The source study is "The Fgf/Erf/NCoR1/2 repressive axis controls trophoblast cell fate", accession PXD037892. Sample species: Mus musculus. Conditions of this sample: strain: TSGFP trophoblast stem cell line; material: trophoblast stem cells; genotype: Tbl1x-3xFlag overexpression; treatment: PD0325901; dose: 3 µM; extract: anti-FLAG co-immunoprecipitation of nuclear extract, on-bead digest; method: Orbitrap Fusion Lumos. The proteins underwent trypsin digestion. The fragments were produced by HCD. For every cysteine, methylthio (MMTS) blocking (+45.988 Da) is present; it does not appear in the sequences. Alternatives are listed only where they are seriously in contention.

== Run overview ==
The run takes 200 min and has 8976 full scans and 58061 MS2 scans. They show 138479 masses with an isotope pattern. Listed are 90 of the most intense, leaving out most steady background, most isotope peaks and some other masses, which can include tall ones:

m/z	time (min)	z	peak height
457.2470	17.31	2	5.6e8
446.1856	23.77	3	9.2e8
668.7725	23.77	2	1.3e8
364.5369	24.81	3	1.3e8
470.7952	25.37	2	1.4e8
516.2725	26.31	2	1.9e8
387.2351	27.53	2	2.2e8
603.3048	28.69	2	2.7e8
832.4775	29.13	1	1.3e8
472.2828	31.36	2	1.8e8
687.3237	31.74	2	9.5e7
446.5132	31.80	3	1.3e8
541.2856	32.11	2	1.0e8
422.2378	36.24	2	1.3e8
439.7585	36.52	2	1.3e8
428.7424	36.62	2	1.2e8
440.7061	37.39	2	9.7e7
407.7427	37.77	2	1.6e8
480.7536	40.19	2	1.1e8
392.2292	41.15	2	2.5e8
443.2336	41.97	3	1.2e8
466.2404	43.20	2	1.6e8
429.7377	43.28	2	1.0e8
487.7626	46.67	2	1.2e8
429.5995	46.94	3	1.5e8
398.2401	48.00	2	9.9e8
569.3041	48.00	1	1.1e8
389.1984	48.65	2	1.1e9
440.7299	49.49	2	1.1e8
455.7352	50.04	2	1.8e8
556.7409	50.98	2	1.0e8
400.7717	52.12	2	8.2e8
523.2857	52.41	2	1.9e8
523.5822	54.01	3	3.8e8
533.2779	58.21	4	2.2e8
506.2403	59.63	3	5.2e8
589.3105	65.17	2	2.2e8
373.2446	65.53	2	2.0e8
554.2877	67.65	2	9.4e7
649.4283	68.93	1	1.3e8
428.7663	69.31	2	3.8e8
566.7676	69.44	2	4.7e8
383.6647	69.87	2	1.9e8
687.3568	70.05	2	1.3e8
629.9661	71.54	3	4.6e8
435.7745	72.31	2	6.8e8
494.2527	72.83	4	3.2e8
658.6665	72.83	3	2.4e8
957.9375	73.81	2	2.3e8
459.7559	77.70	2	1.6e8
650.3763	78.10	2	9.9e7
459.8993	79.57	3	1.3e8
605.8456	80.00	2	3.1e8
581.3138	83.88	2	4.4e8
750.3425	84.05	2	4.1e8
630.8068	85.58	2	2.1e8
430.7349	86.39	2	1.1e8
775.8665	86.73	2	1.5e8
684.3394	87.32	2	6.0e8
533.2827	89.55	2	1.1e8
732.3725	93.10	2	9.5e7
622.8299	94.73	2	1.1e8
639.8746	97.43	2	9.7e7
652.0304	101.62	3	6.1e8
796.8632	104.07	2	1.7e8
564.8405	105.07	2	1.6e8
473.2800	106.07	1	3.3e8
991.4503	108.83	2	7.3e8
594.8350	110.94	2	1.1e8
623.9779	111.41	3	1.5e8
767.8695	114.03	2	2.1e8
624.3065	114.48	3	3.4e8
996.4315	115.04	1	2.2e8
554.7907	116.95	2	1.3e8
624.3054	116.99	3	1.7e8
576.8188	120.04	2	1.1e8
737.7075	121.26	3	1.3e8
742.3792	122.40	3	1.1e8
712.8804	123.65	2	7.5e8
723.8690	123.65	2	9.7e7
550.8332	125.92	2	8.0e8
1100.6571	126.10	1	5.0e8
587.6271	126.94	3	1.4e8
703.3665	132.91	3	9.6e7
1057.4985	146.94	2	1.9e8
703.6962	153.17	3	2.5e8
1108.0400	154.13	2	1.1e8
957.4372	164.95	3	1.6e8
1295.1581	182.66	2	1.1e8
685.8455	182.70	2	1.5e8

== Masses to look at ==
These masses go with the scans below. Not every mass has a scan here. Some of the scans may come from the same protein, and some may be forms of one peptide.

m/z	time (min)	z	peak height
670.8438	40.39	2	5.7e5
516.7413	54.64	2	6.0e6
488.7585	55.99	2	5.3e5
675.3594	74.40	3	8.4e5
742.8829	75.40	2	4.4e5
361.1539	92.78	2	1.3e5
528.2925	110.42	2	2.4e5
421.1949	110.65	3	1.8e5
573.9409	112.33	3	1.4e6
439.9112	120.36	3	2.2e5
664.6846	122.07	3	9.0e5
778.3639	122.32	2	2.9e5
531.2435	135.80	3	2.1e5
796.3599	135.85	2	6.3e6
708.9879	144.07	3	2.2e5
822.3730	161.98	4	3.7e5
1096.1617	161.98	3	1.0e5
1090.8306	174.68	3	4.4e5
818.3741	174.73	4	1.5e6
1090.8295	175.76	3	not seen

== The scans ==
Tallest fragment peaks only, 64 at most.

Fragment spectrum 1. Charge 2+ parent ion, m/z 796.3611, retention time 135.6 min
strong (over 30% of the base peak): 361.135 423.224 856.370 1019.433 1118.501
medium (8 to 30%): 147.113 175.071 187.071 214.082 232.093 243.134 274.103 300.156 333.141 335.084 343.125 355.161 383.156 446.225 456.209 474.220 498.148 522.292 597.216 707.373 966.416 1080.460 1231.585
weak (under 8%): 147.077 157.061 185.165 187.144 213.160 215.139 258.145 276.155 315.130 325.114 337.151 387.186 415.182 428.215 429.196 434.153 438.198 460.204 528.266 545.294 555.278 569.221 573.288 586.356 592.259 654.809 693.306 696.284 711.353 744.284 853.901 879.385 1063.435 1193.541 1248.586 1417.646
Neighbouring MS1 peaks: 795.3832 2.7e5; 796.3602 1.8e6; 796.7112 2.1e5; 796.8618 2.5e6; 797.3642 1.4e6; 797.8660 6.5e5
Best match: SSGEIVYCGQVFEK
Confidence in the match: 99%
Annotated peaks:
147.077 → a2
147.113 → y1
157.061 → b2-H2O
175.071 → b2
185.165 → int IV-CO
187.071 → int GE
213.160 → int IV
214.082 → b3-H2O
215.139 → int EI-CO
232.093 → b3
243.134 → int EI
258.145 → y2-H2O
274.103 → int SGE
276.155 → y2
300.156 → int GEI
333.141 → a4
335.084 → int CGQ
343.125 → b4-H2O
361.135 → b4
387.186 → int SGEI
423.224 → y3
434.153 → int CGQV
446.225 → a5
456.209 → b5-H2O
474.220 → b5
498.148 → int YCGQ
522.292 → y4
545.294 → a6
555.278 → b6-H2O
573.288 → b6
707.373 → y6
856.370 → y7
1019.433 → y8
1118.501 → y9
1231.585 → y10
1417.646 → y12

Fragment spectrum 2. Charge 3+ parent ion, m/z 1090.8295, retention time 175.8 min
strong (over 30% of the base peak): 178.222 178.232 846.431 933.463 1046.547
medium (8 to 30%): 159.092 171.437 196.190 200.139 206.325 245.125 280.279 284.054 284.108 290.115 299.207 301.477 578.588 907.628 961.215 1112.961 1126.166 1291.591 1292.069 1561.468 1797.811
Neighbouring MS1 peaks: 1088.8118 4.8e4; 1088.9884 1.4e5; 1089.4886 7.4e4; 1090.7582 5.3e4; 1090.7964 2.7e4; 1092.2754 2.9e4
Best match: AKVDEFPLCGHMVSDEYEQLSSEALEAAR
Confidence in the match: 60%
Other contenders: none of these - 40%
Annotated peaks:
200.139 → b2
299.207 → b3
846.431 → y8
933.463 → y9
1046.547 → y10
1112.961 → b19^2+
1797.811 → y16

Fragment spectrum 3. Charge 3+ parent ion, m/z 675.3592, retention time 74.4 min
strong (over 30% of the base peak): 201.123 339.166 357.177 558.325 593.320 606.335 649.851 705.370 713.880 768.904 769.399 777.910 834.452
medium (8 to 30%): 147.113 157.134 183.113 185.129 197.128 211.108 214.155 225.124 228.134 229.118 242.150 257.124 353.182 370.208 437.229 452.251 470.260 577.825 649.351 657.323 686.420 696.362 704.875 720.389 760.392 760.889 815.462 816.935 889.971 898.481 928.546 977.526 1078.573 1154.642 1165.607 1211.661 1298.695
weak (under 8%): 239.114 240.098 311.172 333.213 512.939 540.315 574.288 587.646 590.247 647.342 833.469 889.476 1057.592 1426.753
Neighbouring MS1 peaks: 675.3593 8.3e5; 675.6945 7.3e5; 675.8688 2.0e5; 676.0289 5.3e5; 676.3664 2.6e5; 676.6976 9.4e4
Best match: EVQLQQSGPELEKPGASVK
Confidence in the match: 99%
Annotated peaks:
147.113 → y1
201.123 → a2
211.108 → b2-H2O
214.155 → int QL-CO
228.134 → int VQ
229.118 → b2
242.150 → int QL
257.124 → int QQ
333.213 → y3
339.166 → b3-H2O
357.177 → b3
370.208 → int QLQ
452.251 → b4-H2O
470.260 → b4
540.315 → y6-H2O
558.325 → y6
577.825 → y11^2+
606.335 → y12^2+
649.851 → y13^2+
686.420 → y7
704.875 → y14-H2O^2+
705.370 → y14-NH3^2+
713.880 → y14^2+
768.904 → y15-H2O^2+
769.399 → y15-NH3^2+
777.910 → y15^2+
815.462 → y8
834.452 → y16^2+
889.476 → y17-H2O^2+
889.971 → y17-NH3^2+
898.481 → y17^2+
928.546 → y9
1057.592 → y10
1154.642 → y11
1211.661 → y12
1298.695 → y13
1426.753 → y14
Likely also present: AISTGSLASSTINK, 2+, precursor 675.37. Ions: b2 185.129, y6 649.351, y7 720.389, y8 833.469, y10 977.526, y11 1078.573, y12 1165.607

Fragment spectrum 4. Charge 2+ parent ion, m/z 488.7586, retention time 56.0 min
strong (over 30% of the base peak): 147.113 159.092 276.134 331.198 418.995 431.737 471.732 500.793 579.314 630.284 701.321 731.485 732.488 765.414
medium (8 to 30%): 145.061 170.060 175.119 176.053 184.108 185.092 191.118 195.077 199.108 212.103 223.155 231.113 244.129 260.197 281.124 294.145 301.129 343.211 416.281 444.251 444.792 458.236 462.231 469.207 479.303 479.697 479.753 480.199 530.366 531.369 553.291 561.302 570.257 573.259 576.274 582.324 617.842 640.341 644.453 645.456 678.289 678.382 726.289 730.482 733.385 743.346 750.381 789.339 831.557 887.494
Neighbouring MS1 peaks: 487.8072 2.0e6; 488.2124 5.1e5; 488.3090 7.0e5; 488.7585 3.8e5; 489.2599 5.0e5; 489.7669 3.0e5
Best match: NPSVFTPSK
Confidence in the match: 99%
Annotated peaks:
147.113 → y1
184.108 → a2
195.077 → b2-NH3
212.103 → b2
281.124 → b3-H2O
331.198 → y3
431.737 → y8^2+
479.753 → prec-H2O^2+
561.302 → y5-H2O
579.314 → y5
678.382 → y6
765.414 → y7

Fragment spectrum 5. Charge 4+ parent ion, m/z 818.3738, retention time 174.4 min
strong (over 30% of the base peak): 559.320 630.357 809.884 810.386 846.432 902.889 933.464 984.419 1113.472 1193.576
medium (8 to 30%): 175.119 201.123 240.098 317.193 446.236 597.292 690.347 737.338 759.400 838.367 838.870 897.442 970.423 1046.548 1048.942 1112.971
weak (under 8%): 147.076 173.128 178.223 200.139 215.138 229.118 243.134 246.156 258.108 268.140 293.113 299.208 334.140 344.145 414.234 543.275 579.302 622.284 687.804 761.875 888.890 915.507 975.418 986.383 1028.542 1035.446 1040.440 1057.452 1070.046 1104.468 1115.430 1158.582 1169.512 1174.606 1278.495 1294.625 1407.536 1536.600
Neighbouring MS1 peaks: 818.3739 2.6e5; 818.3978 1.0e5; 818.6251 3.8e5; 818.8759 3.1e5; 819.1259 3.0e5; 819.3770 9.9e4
Best match: AKVDEFPLCGHMVSDEYEQLSSEALEAAR
Confidence in the match: 99%
Annotated peaks:
173.128 → int LS-CO
175.119 → y1
200.139 → b2
201.123 → int LS
215.138 → int LE-CO
240.098 → int EQ-H2O
243.134 → int LE
246.156 → y2
258.108 → int EQ
293.113 → int EY
299.208 → b3
317.193 → y3
344.145 → int VDE
414.234 → b4
446.236 → y4
543.275 → b5
559.320 → y5
622.284 → b11^2+
630.357 → y6
687.804 → b12^2+
690.347 → b6
737.338 → b13^2+
759.400 → y7
838.367 → b15^2+
838.870 → b15^2+ isotope
846.432 → y8
902.889 → b16^2+
933.464 → y9
975.418 → b17-H2O^2+
984.419 → b17^2+
1028.542 → y10-H2O
1046.548 → y10
1048.942 → b18^2+
1104.468 → b19-NH3^2+
1112.971 → b19^2+
1113.472 → b19^2+ isotope
1169.512 → b20^2+
1174.606 → y11

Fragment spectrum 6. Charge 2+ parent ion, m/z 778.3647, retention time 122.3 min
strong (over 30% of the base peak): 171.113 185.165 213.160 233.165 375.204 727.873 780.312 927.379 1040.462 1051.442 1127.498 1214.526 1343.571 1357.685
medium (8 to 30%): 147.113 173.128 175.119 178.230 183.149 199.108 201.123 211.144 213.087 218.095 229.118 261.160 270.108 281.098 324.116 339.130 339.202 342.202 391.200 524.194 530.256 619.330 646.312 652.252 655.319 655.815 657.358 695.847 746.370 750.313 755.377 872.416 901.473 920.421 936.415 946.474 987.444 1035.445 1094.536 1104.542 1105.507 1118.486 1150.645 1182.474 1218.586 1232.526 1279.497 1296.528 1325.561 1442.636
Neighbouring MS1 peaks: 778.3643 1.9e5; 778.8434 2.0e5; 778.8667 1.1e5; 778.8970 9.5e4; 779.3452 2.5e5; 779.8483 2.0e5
Best match: IVESSLFQQAECR
Confidence in the match: 99%
Annotated peaks:
175.119 → y1
185.165 → a2
213.160 → b2
324.116 → y2
342.202 → b3
524.194 → y4
652.252 → y5
780.312 → y6
927.379 → y7
1040.462 → y8
1127.498 → y9
1214.526 → y10
1325.561 → y11-H2O
1343.571 → y11
1442.636 → y12
Likely also present: TPPGVSAPTEPLLCK, 2+, precursor 778.40. Ions: y1 147.113, b2 199.108, y5 619.330, y8 946.474, y10 1104.542, y13 1357.685

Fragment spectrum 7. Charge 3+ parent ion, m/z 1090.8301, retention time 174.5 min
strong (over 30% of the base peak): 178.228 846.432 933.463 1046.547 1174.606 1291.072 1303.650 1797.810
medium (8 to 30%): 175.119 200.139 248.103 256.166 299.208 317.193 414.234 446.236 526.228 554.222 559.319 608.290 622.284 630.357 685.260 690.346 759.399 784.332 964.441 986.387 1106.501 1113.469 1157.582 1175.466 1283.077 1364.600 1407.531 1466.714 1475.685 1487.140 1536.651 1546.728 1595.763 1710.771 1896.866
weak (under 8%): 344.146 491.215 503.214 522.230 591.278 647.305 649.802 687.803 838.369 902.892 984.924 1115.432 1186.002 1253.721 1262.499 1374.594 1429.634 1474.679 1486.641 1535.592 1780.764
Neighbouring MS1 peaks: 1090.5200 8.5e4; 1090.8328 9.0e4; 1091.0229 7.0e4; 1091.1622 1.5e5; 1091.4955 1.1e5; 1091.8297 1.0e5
Same neutral mass as scan 5, in a different charge state and at about the same time. Recurring here: that scan's y4, y5, y6, y7, y8, y9, y10 and y11.
Best match: AKVDEFPLCGHMVSDEYEQLSSEALEAAR
Confidence in the match: 99%
Annotated peaks:
175.119 → y1
200.139 → b2
299.208 → b3
317.193 → y3
344.146 → int VDE
414.234 → b4
446.236 → y4
491.215 → int VDEF
554.222 → int PLCGH
559.319 → y5
622.284 → b11^2+
630.357 → y6
685.260 → int PLCGHM
687.803 → b12^2+
690.346 → b6
759.399 → y7
838.369 → b15^2+
846.432 → y8
902.892 → b16^2+
933.463 → y9
1046.547 → y10
1106.501 → b10
1157.582 → y11-NH3
1174.606 → y11
1186.002 → y21^2+
1291.072 → y23^2+
1303.650 → y12
1364.600 → y24^2+
1374.594 → b12
1466.714 → y13
1486.641 → y26^2+
1595.763 → y14
1710.771 → y15
1797.810 → y16
1896.866 → y17

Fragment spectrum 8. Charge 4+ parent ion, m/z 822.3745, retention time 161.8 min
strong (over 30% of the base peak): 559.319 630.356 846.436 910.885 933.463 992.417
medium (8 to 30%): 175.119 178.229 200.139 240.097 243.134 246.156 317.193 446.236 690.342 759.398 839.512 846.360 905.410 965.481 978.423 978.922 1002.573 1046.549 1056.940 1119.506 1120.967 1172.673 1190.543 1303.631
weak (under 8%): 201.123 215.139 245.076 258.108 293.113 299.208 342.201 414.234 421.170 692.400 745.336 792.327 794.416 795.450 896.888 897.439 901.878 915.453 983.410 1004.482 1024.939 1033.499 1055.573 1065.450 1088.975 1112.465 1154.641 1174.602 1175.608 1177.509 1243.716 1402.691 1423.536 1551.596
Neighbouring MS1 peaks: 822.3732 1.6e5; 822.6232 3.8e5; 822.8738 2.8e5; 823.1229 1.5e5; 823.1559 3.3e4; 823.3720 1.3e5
Against scan 7, this peptide measures about 16.00 Da heavier. The peaks in common include that scan's y4, y5, y6, y7, y8, y9, y10 and y11. Moved by the same mass, divided by the ion's charge: that scan's b15^2+ to 846.360, b16^2+ to 910.885.
Best match: AKVDEFPLCGHM[+15.9949]VSDEYEQLSSEALEAAR
Confidence in the match: 99%
Annotated peaks:
175.119 → y1
200.139 → b2
201.123 → int LS
215.139 → int LE-CO
240.097 → int EQ-H2O
243.134 → int LE
245.076 → int DE
246.156 → y2
258.108 → int EQ
293.113 → int EY
299.208 → b3
317.193 → y3
414.234 → b4
421.170 → int YEQ
446.236 → y4
559.319 → y5
630.356 → y6
690.342 → b6
745.336 → b13^2+
759.398 → y7
846.360 → b15^2+
846.436 → y8
901.878 → b16-H2O^2+
910.885 → b16^2+
915.453 → y9-H2O
933.463 → y9
983.410 → b17-H2O^2+
992.417 → b17^2+
1046.549 → y10
1056.940 → b18^2+
1119.506 → y20^2+
1120.967 → b19^2+
1174.602 → y11
1175.608 → y11 isotope
1177.509 → b20^2+

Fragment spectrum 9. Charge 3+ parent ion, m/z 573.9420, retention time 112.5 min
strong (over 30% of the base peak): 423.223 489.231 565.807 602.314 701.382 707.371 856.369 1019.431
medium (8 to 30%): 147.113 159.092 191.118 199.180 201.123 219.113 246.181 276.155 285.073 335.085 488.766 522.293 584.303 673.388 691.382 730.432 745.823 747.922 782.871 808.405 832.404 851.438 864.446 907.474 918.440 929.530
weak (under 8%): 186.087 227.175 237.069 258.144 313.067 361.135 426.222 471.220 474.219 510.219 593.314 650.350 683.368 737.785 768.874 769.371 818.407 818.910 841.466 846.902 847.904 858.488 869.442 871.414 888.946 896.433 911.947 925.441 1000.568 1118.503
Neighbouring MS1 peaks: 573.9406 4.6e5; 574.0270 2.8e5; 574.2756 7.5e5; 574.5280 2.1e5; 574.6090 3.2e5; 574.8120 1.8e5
Against scan 1, the neutral mass is about 128.10 Da heavier. Recurring here: that scan's y1, y2, y3, y4, y6, y7, y8 and y9. Shifted by that mass: scan 1's b4 to 489.231 (b5 here), b5 to 602.314 (b6 here), b6 to 701.382 (b7 here).
Best match: KSSGEIVYCGQVFEK
Confidence in the match: 99%
Annotated peaks:
147.113 → y1
186.087 → int GQ
258.144 → y2-H2O
276.155 → y2
285.073 → int YC-CO
313.067 → int YC
335.085 → int CGQ
361.135 → int SSGE
423.223 → y3
471.220 → b5-H2O
489.231 → b5
510.219 → y8^2+
522.293 → y4
584.303 → b6-H2O
602.314 → b6
650.350 → y5
673.388 → a7
683.368 → b7-H2O
701.382 → b7
707.371 → y6
856.369 → y7
864.446 → b8
1019.431 → y8
1118.503 → y9

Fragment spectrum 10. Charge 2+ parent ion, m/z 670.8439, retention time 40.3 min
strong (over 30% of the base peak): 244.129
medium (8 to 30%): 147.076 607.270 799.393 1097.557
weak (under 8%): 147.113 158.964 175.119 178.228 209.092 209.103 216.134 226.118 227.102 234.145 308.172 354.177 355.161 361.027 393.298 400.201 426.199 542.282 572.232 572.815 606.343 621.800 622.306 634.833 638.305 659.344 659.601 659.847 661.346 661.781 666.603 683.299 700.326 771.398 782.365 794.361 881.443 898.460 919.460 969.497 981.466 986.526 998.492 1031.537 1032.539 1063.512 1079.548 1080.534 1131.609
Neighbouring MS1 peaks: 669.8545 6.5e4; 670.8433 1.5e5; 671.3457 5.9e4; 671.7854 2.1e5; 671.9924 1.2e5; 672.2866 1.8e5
Best match: VKDENNVVAQPQ
Confidence in the match: 99%
Annotated peaks:
147.076 → y1
226.118 → y2-H2O
227.102 → y2-NH3
244.129 → y2
354.177 → y3-H2O
355.161 → y3-NH3
400.201 → b7^2+
426.199 → y4-NH3
683.299 → b6-NH3
700.326 → b6
771.398 → a7
782.365 → b7-NH3
799.393 → b7
881.443 → b8-NH3
898.460 → b8
969.497 → b9
981.466 → y9-NH3
998.492 → y9
1079.548 → b10-H2O
1080.534 → b10-NH3
1097.557 → b10

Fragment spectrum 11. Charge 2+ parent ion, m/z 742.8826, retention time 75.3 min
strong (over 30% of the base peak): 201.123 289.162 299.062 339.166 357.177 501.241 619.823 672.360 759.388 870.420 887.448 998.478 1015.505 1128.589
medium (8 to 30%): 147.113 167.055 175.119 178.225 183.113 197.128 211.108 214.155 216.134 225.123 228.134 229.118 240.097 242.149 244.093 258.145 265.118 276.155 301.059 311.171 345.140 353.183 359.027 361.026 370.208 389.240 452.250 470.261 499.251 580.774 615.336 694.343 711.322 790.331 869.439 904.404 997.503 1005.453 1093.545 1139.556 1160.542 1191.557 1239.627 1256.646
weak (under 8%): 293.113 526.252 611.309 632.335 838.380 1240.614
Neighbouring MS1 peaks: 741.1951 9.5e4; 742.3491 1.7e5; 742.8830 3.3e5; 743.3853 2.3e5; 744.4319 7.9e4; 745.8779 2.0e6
Against scan 3, this peptide measures about 539.31 Da lighter. The peaks in common include that scan's b2, b3, b4 and y1. Shifted by that mass: that scan's y8 to 276.155 (y2 here), y9 to 389.240 (y3 here), y11 to 615.336 (y5 here), y12 to 672.360 (y6 here), y13 to 759.388 (y7 here).
Best match: EVQLQQSGPELEK
Confidence in the match: 99%
Annotated peaks:
147.113 → y1
201.123 → a2
211.108 → b2-H2O
214.155 → int QL-CO
228.134 → int VQ
229.118 → b2
242.149 → int QL
258.145 → y2-H2O
276.155 → y2
339.166 → b3-H2O
357.177 → b3
370.208 → int QLQ
389.240 → y3
452.250 → b4-H2O
470.261 → b4
499.251 → y9-H2O^2+
615.336 → y5
619.823 → y11-H2O^2+
672.360 → y6
759.388 → y7
869.439 → y8-H2O
887.448 → y8
997.503 → y9-H2O
998.478 → y9-NH3
1015.505 → y9
1128.589 → y10
1239.627 → y11-NH3
1256.646 → y11

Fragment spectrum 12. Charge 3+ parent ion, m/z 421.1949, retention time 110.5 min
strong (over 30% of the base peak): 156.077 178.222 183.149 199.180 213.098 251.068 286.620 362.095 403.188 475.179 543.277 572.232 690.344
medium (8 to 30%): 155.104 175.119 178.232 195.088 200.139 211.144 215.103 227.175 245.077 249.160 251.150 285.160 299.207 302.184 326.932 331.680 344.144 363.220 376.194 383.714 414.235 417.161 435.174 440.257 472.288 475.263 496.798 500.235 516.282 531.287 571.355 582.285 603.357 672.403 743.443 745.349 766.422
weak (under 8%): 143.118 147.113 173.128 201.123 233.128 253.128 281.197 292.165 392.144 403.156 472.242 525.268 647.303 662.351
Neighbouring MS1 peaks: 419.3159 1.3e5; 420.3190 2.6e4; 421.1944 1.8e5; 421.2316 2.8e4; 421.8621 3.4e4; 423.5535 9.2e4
Compared with scan 5, the neutral mass is about 2008.90 Da lighter. Shared peaks include scan 5's b2, b3, b4, b5 and b6.
Best match: AKVDEFPLCGH
Confidence in the match: 99%
Annotated peaks:
156.077 → y1
183.149 → int PL-CO
195.088 → y2-H2O
200.139 → b2
211.144 → int PL
213.098 → y2
215.103 → int VD
245.077 → int DE
281.197 → b3-H2O
286.620 → y5^2+
299.207 → b3
344.144 → int VDE
362.095 → y3
392.144 → int DEF
414.235 → b4
417.161 → int PLCG
472.242 → int KVDE
475.179 → y4
525.268 → b5-H2O
543.277 → b5
572.232 → y5
662.351 → a6
690.344 → b6

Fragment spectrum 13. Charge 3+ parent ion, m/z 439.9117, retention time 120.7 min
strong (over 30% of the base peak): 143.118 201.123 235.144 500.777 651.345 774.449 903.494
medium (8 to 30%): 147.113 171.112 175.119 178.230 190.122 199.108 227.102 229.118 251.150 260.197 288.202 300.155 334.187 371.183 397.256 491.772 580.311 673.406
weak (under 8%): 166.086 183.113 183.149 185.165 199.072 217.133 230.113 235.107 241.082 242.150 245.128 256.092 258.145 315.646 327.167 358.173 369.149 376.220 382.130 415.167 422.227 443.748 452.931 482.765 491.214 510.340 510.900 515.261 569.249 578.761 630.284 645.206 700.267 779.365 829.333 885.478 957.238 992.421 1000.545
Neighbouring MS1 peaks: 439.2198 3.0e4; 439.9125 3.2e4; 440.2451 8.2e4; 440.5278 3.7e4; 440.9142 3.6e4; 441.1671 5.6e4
Best match: GIFPETYIHLK
Confidence in the match: 99%
Annotated peaks:
143.118 → a2
147.113 → y1
171.112 → b2
260.197 → y2
334.187 → y8^3+
397.256 → y3
491.214 → int PETY
491.772 → y8-H2O^2+
500.777 → y8^2+
510.340 → y4
515.261 → int TYIH
673.406 → y5
774.449 → y6
885.478 → y7-H2O
903.494 → y7
1000.545 → y8

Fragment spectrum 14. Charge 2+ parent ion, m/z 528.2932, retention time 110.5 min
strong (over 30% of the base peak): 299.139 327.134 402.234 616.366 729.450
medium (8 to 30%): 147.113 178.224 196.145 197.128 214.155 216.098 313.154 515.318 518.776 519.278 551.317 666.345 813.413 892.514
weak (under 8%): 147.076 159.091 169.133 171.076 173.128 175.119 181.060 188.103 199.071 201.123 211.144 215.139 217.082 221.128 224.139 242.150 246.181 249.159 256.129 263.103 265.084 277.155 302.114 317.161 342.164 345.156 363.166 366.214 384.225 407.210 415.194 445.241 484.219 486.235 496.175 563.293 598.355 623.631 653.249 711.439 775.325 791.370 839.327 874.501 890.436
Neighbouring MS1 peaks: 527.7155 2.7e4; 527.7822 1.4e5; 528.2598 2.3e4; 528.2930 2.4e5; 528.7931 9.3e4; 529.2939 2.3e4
Best match: YYLTLPGTK
Confidence in the match: 99%
Annotated peaks:
147.113 → y1
197.128 → int LT-H2O
211.144 → int LP
215.139 → int LT
249.159 → y5-H2O^2+
256.129 → int PGT
277.155 → int YL
299.139 → a2
327.134 → b2
384.225 → y4-H2O
402.234 → y4
515.318 → y5
598.355 → y6-H2O
616.366 → y6
711.439 → y7-H2O
729.450 → y7
874.501 → y8-H2O
892.514 → y8

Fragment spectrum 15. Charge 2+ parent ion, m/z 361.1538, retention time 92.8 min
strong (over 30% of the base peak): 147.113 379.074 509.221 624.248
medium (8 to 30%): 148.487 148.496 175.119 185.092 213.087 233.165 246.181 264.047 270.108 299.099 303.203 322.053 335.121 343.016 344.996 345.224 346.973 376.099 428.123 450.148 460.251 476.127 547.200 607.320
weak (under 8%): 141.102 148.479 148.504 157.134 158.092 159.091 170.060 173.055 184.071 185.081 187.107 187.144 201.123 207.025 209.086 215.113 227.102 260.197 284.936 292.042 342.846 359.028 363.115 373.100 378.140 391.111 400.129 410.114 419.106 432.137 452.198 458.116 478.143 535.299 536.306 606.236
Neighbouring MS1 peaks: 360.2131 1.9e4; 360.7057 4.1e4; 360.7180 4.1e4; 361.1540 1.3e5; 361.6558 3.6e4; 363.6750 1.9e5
Best match: PDGCGVK
Confidence in the match: 99%
Annotated peaks:
147.113 → y1
173.055 → int DG
185.092 → a2
207.025 → int GC
213.087 → b2
246.181 → y2
264.047 → int GCG
270.108 → b3
303.203 → y3
322.053 → int DGC
363.115 → int GCGV
379.074 → int DGCG
391.111 → a4
419.106 → b4
452.198 → y4
458.116 → b5-H2O
476.127 → b5
509.221 → y5
606.236 → y6-H2O
624.248 → y6

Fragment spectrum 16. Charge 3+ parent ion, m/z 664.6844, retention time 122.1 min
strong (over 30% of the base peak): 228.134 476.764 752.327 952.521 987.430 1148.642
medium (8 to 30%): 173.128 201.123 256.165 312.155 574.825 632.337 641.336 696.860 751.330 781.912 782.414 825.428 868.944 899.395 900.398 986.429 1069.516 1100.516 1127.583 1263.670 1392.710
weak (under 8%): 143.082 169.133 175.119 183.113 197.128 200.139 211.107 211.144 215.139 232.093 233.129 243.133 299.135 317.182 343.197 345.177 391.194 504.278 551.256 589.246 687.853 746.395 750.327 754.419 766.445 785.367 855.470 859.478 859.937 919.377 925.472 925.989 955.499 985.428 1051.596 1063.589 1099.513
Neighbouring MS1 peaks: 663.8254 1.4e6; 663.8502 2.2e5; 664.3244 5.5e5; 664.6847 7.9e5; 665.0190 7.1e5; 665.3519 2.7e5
Best match: AAISSGIEDPVPTLHLTDR
Confidence in the match: 99%
Annotated peaks:
143.082 → b2
169.133 → int PV-CO
173.128 → int IS-CO
175.119 → y1
183.113 → int IS-H2O
197.128 → int PV
201.123 → int IS
215.139 → int TL
232.093 → int SSG
243.133 → int IE
256.165 → b3
312.155 → int DPV
343.197 → b4
345.177 → int ISSG
391.194 → y3
476.764 → y8^2+
504.278 → y4
574.825 → y10^2+
632.337 → y11^2+
641.336 → y5
687.853 → y12-H2O^2+
696.860 → y12^2+
754.419 → y6
781.912 → y14^2+
782.414 → y14^2+ isotope
825.428 → y15^2+
855.470 → y7
859.937 → y16-H2O^2+
868.944 → y16^2+
952.521 → y8
1051.596 → y9
1148.642 → y10
1263.670 → y11
1392.710 → y12

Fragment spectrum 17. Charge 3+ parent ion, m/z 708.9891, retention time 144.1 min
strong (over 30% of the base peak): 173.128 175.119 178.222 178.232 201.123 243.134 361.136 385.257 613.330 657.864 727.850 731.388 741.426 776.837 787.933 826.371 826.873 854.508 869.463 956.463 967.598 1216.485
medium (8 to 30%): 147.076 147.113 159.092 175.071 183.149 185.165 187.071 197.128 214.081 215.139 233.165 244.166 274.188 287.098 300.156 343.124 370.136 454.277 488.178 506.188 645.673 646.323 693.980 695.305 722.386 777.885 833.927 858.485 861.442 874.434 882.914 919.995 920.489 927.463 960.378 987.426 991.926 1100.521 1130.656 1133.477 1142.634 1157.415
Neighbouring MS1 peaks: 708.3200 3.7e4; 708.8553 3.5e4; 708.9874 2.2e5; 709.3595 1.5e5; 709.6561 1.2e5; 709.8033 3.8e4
Against scan 1, the neutral mass is about 533.24 Da heavier. Recurring here: scan 1's b2 and b4. Shifted by that mass: scan 1's y3 to 956.463 (y7 here).
Best match: SSGEIVYCGQVFEKS[+79.9663]PLR
Confidence in the match: 98%
Annotated peaks:
147.076 → a2
175.071 → b2
175.119 → y1
214.081 → b3-H2O
300.156 → int GEI
343.124 → b4-H2O
361.136 → b4
385.257 → y3
454.277 → y4-H3PO4
646.323 → y11-H3PO4^2+
695.305 → y11^2+
727.850 → y12-H3PO4^2+
776.837 → y12^2+
826.371 → y13^2+
826.873 → y13^2+ isotope
833.927 → y14-H3PO4^2+
858.485 → y7-H3PO4
882.914 → y14^2+
956.463 → y7
1142.634 → y10-H3PO4

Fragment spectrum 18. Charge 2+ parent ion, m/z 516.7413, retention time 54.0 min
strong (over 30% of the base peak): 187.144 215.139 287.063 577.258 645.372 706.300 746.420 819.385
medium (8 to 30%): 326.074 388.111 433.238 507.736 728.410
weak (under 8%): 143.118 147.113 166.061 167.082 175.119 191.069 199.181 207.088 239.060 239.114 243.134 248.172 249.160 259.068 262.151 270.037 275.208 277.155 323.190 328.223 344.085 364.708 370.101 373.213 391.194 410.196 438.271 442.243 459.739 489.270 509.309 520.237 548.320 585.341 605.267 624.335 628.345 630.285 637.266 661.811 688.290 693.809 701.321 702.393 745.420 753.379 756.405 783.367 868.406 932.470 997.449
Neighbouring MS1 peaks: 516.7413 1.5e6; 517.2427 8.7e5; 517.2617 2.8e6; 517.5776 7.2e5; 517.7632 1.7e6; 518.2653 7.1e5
Best match: CHTPPLYR
Confidence in the match: 99%
Annotated peaks:
175.119 → y1
259.068 → a2
287.063 → b2
323.190 → y5^2+
364.708 → y6-H2O^2+
370.101 → b3-H2O
388.111 → b3
433.238 → y7-H2O^2+
442.243 → y7^2+
507.736 → prec-H2O^2+
548.320 → y4
628.345 → y5-NH3
645.372 → y5
728.410 → y6-H2O
746.420 → y6
Likely also present: TLLEGEESR, 2+, precursor 517.26. Ions: b2 215.139, y2 262.151, b3 328.223, y3 391.194, y4 520.237, y5 577.258, y6 706.300, y7 819.385, y8 932.470

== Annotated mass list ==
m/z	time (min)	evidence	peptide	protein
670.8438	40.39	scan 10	VKDENNVVAQPQ	Azgp1
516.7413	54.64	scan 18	CHTPPLYR	Rpl18a
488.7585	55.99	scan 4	NPSVFTPSK	Dock5
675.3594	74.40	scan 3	EVQLQQSGPELEKPGASVK	Pterin-mimicking anti-idiotope heavy chain variable region (Q920E8)
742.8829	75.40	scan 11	EVQLQQSGPELEK	Pterin-mimicking anti-idiotope heavy chain variable region (Q920E8)
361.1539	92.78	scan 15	PDGCGVK	Rpl10 (or a close relative)
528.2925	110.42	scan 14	YYLTLPGTK	Dock5
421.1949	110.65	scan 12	AKVDEFPLCGH	Rpl10 (or a close relative)
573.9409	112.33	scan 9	KSSGEIVYCGQVFEK	Rpl18a
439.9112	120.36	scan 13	GIFPETYIHLK	Dock5
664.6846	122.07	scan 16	AAISSGIEDPVPTLHLTDR	Cnot3
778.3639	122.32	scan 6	IVESSLFQQAECR	Dock5
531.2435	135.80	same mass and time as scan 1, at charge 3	SSGEIVYCGQVFEK	Rpl18a
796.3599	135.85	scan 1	SSGEIVYCGQVFEK	Rpl18a
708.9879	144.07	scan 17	SSGEIVYCGQVFEKS[+79.9663]PLR	Rpl18a
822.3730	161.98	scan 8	AKVDEFPLCGHM[+15.9949]VSDEYEQLSSEALEAAR	Rpl10 (or a close relative)
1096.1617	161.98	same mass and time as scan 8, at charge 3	AKVDEFPLCGHM[+15.9949]VSDEYEQLSSEALEAAR	Rpl10 (or a close relative)
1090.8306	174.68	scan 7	AKVDEFPLCGHMVSDEYEQLSSEALEAAR	Rpl10 (or a close relative)
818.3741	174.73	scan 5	AKVDEFPLCGHMVSDEYEQLSSEALEAAR	Rpl10 (or a close relative)
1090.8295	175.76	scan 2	AKVDEFPLCGHMVSDEYEQLSSEALEAAR (uncertain)	Rpl10 (or a close relative), if the peptide is right

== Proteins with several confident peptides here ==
- Scans 1, 9, 17 and 18: 4 peptides of Large ribosomal subunit protein eL20 (Rpl18a, P62717). These scans cover residues 22-29 and 56-74 of its 176 residues.
- Scans 3 and 11: 2 peptides of Pterin-mimicking anti-idiotope heavy chain variable region (Q920E8). These scans cover residues 1-19 of its 120 residues.
- Scans 4, 6, 13 and 14: 4 peptides of Dedicator of cytokinesis protein 5 (Dock5, B2RY04). These scans cover residues 57-67, 584-592, 605-613 and 863-875 of its 1868 residues.
- Scans 5, 7, 8, 12 and 15: 3 peptides of Large ribosomal subunit protein uL16 (Rpl10, Q6ZWV3). These scans cover residues 41-69 and 192-198 of its 214 residues. Each could also come from a close relative. Scan 2 may belong here too.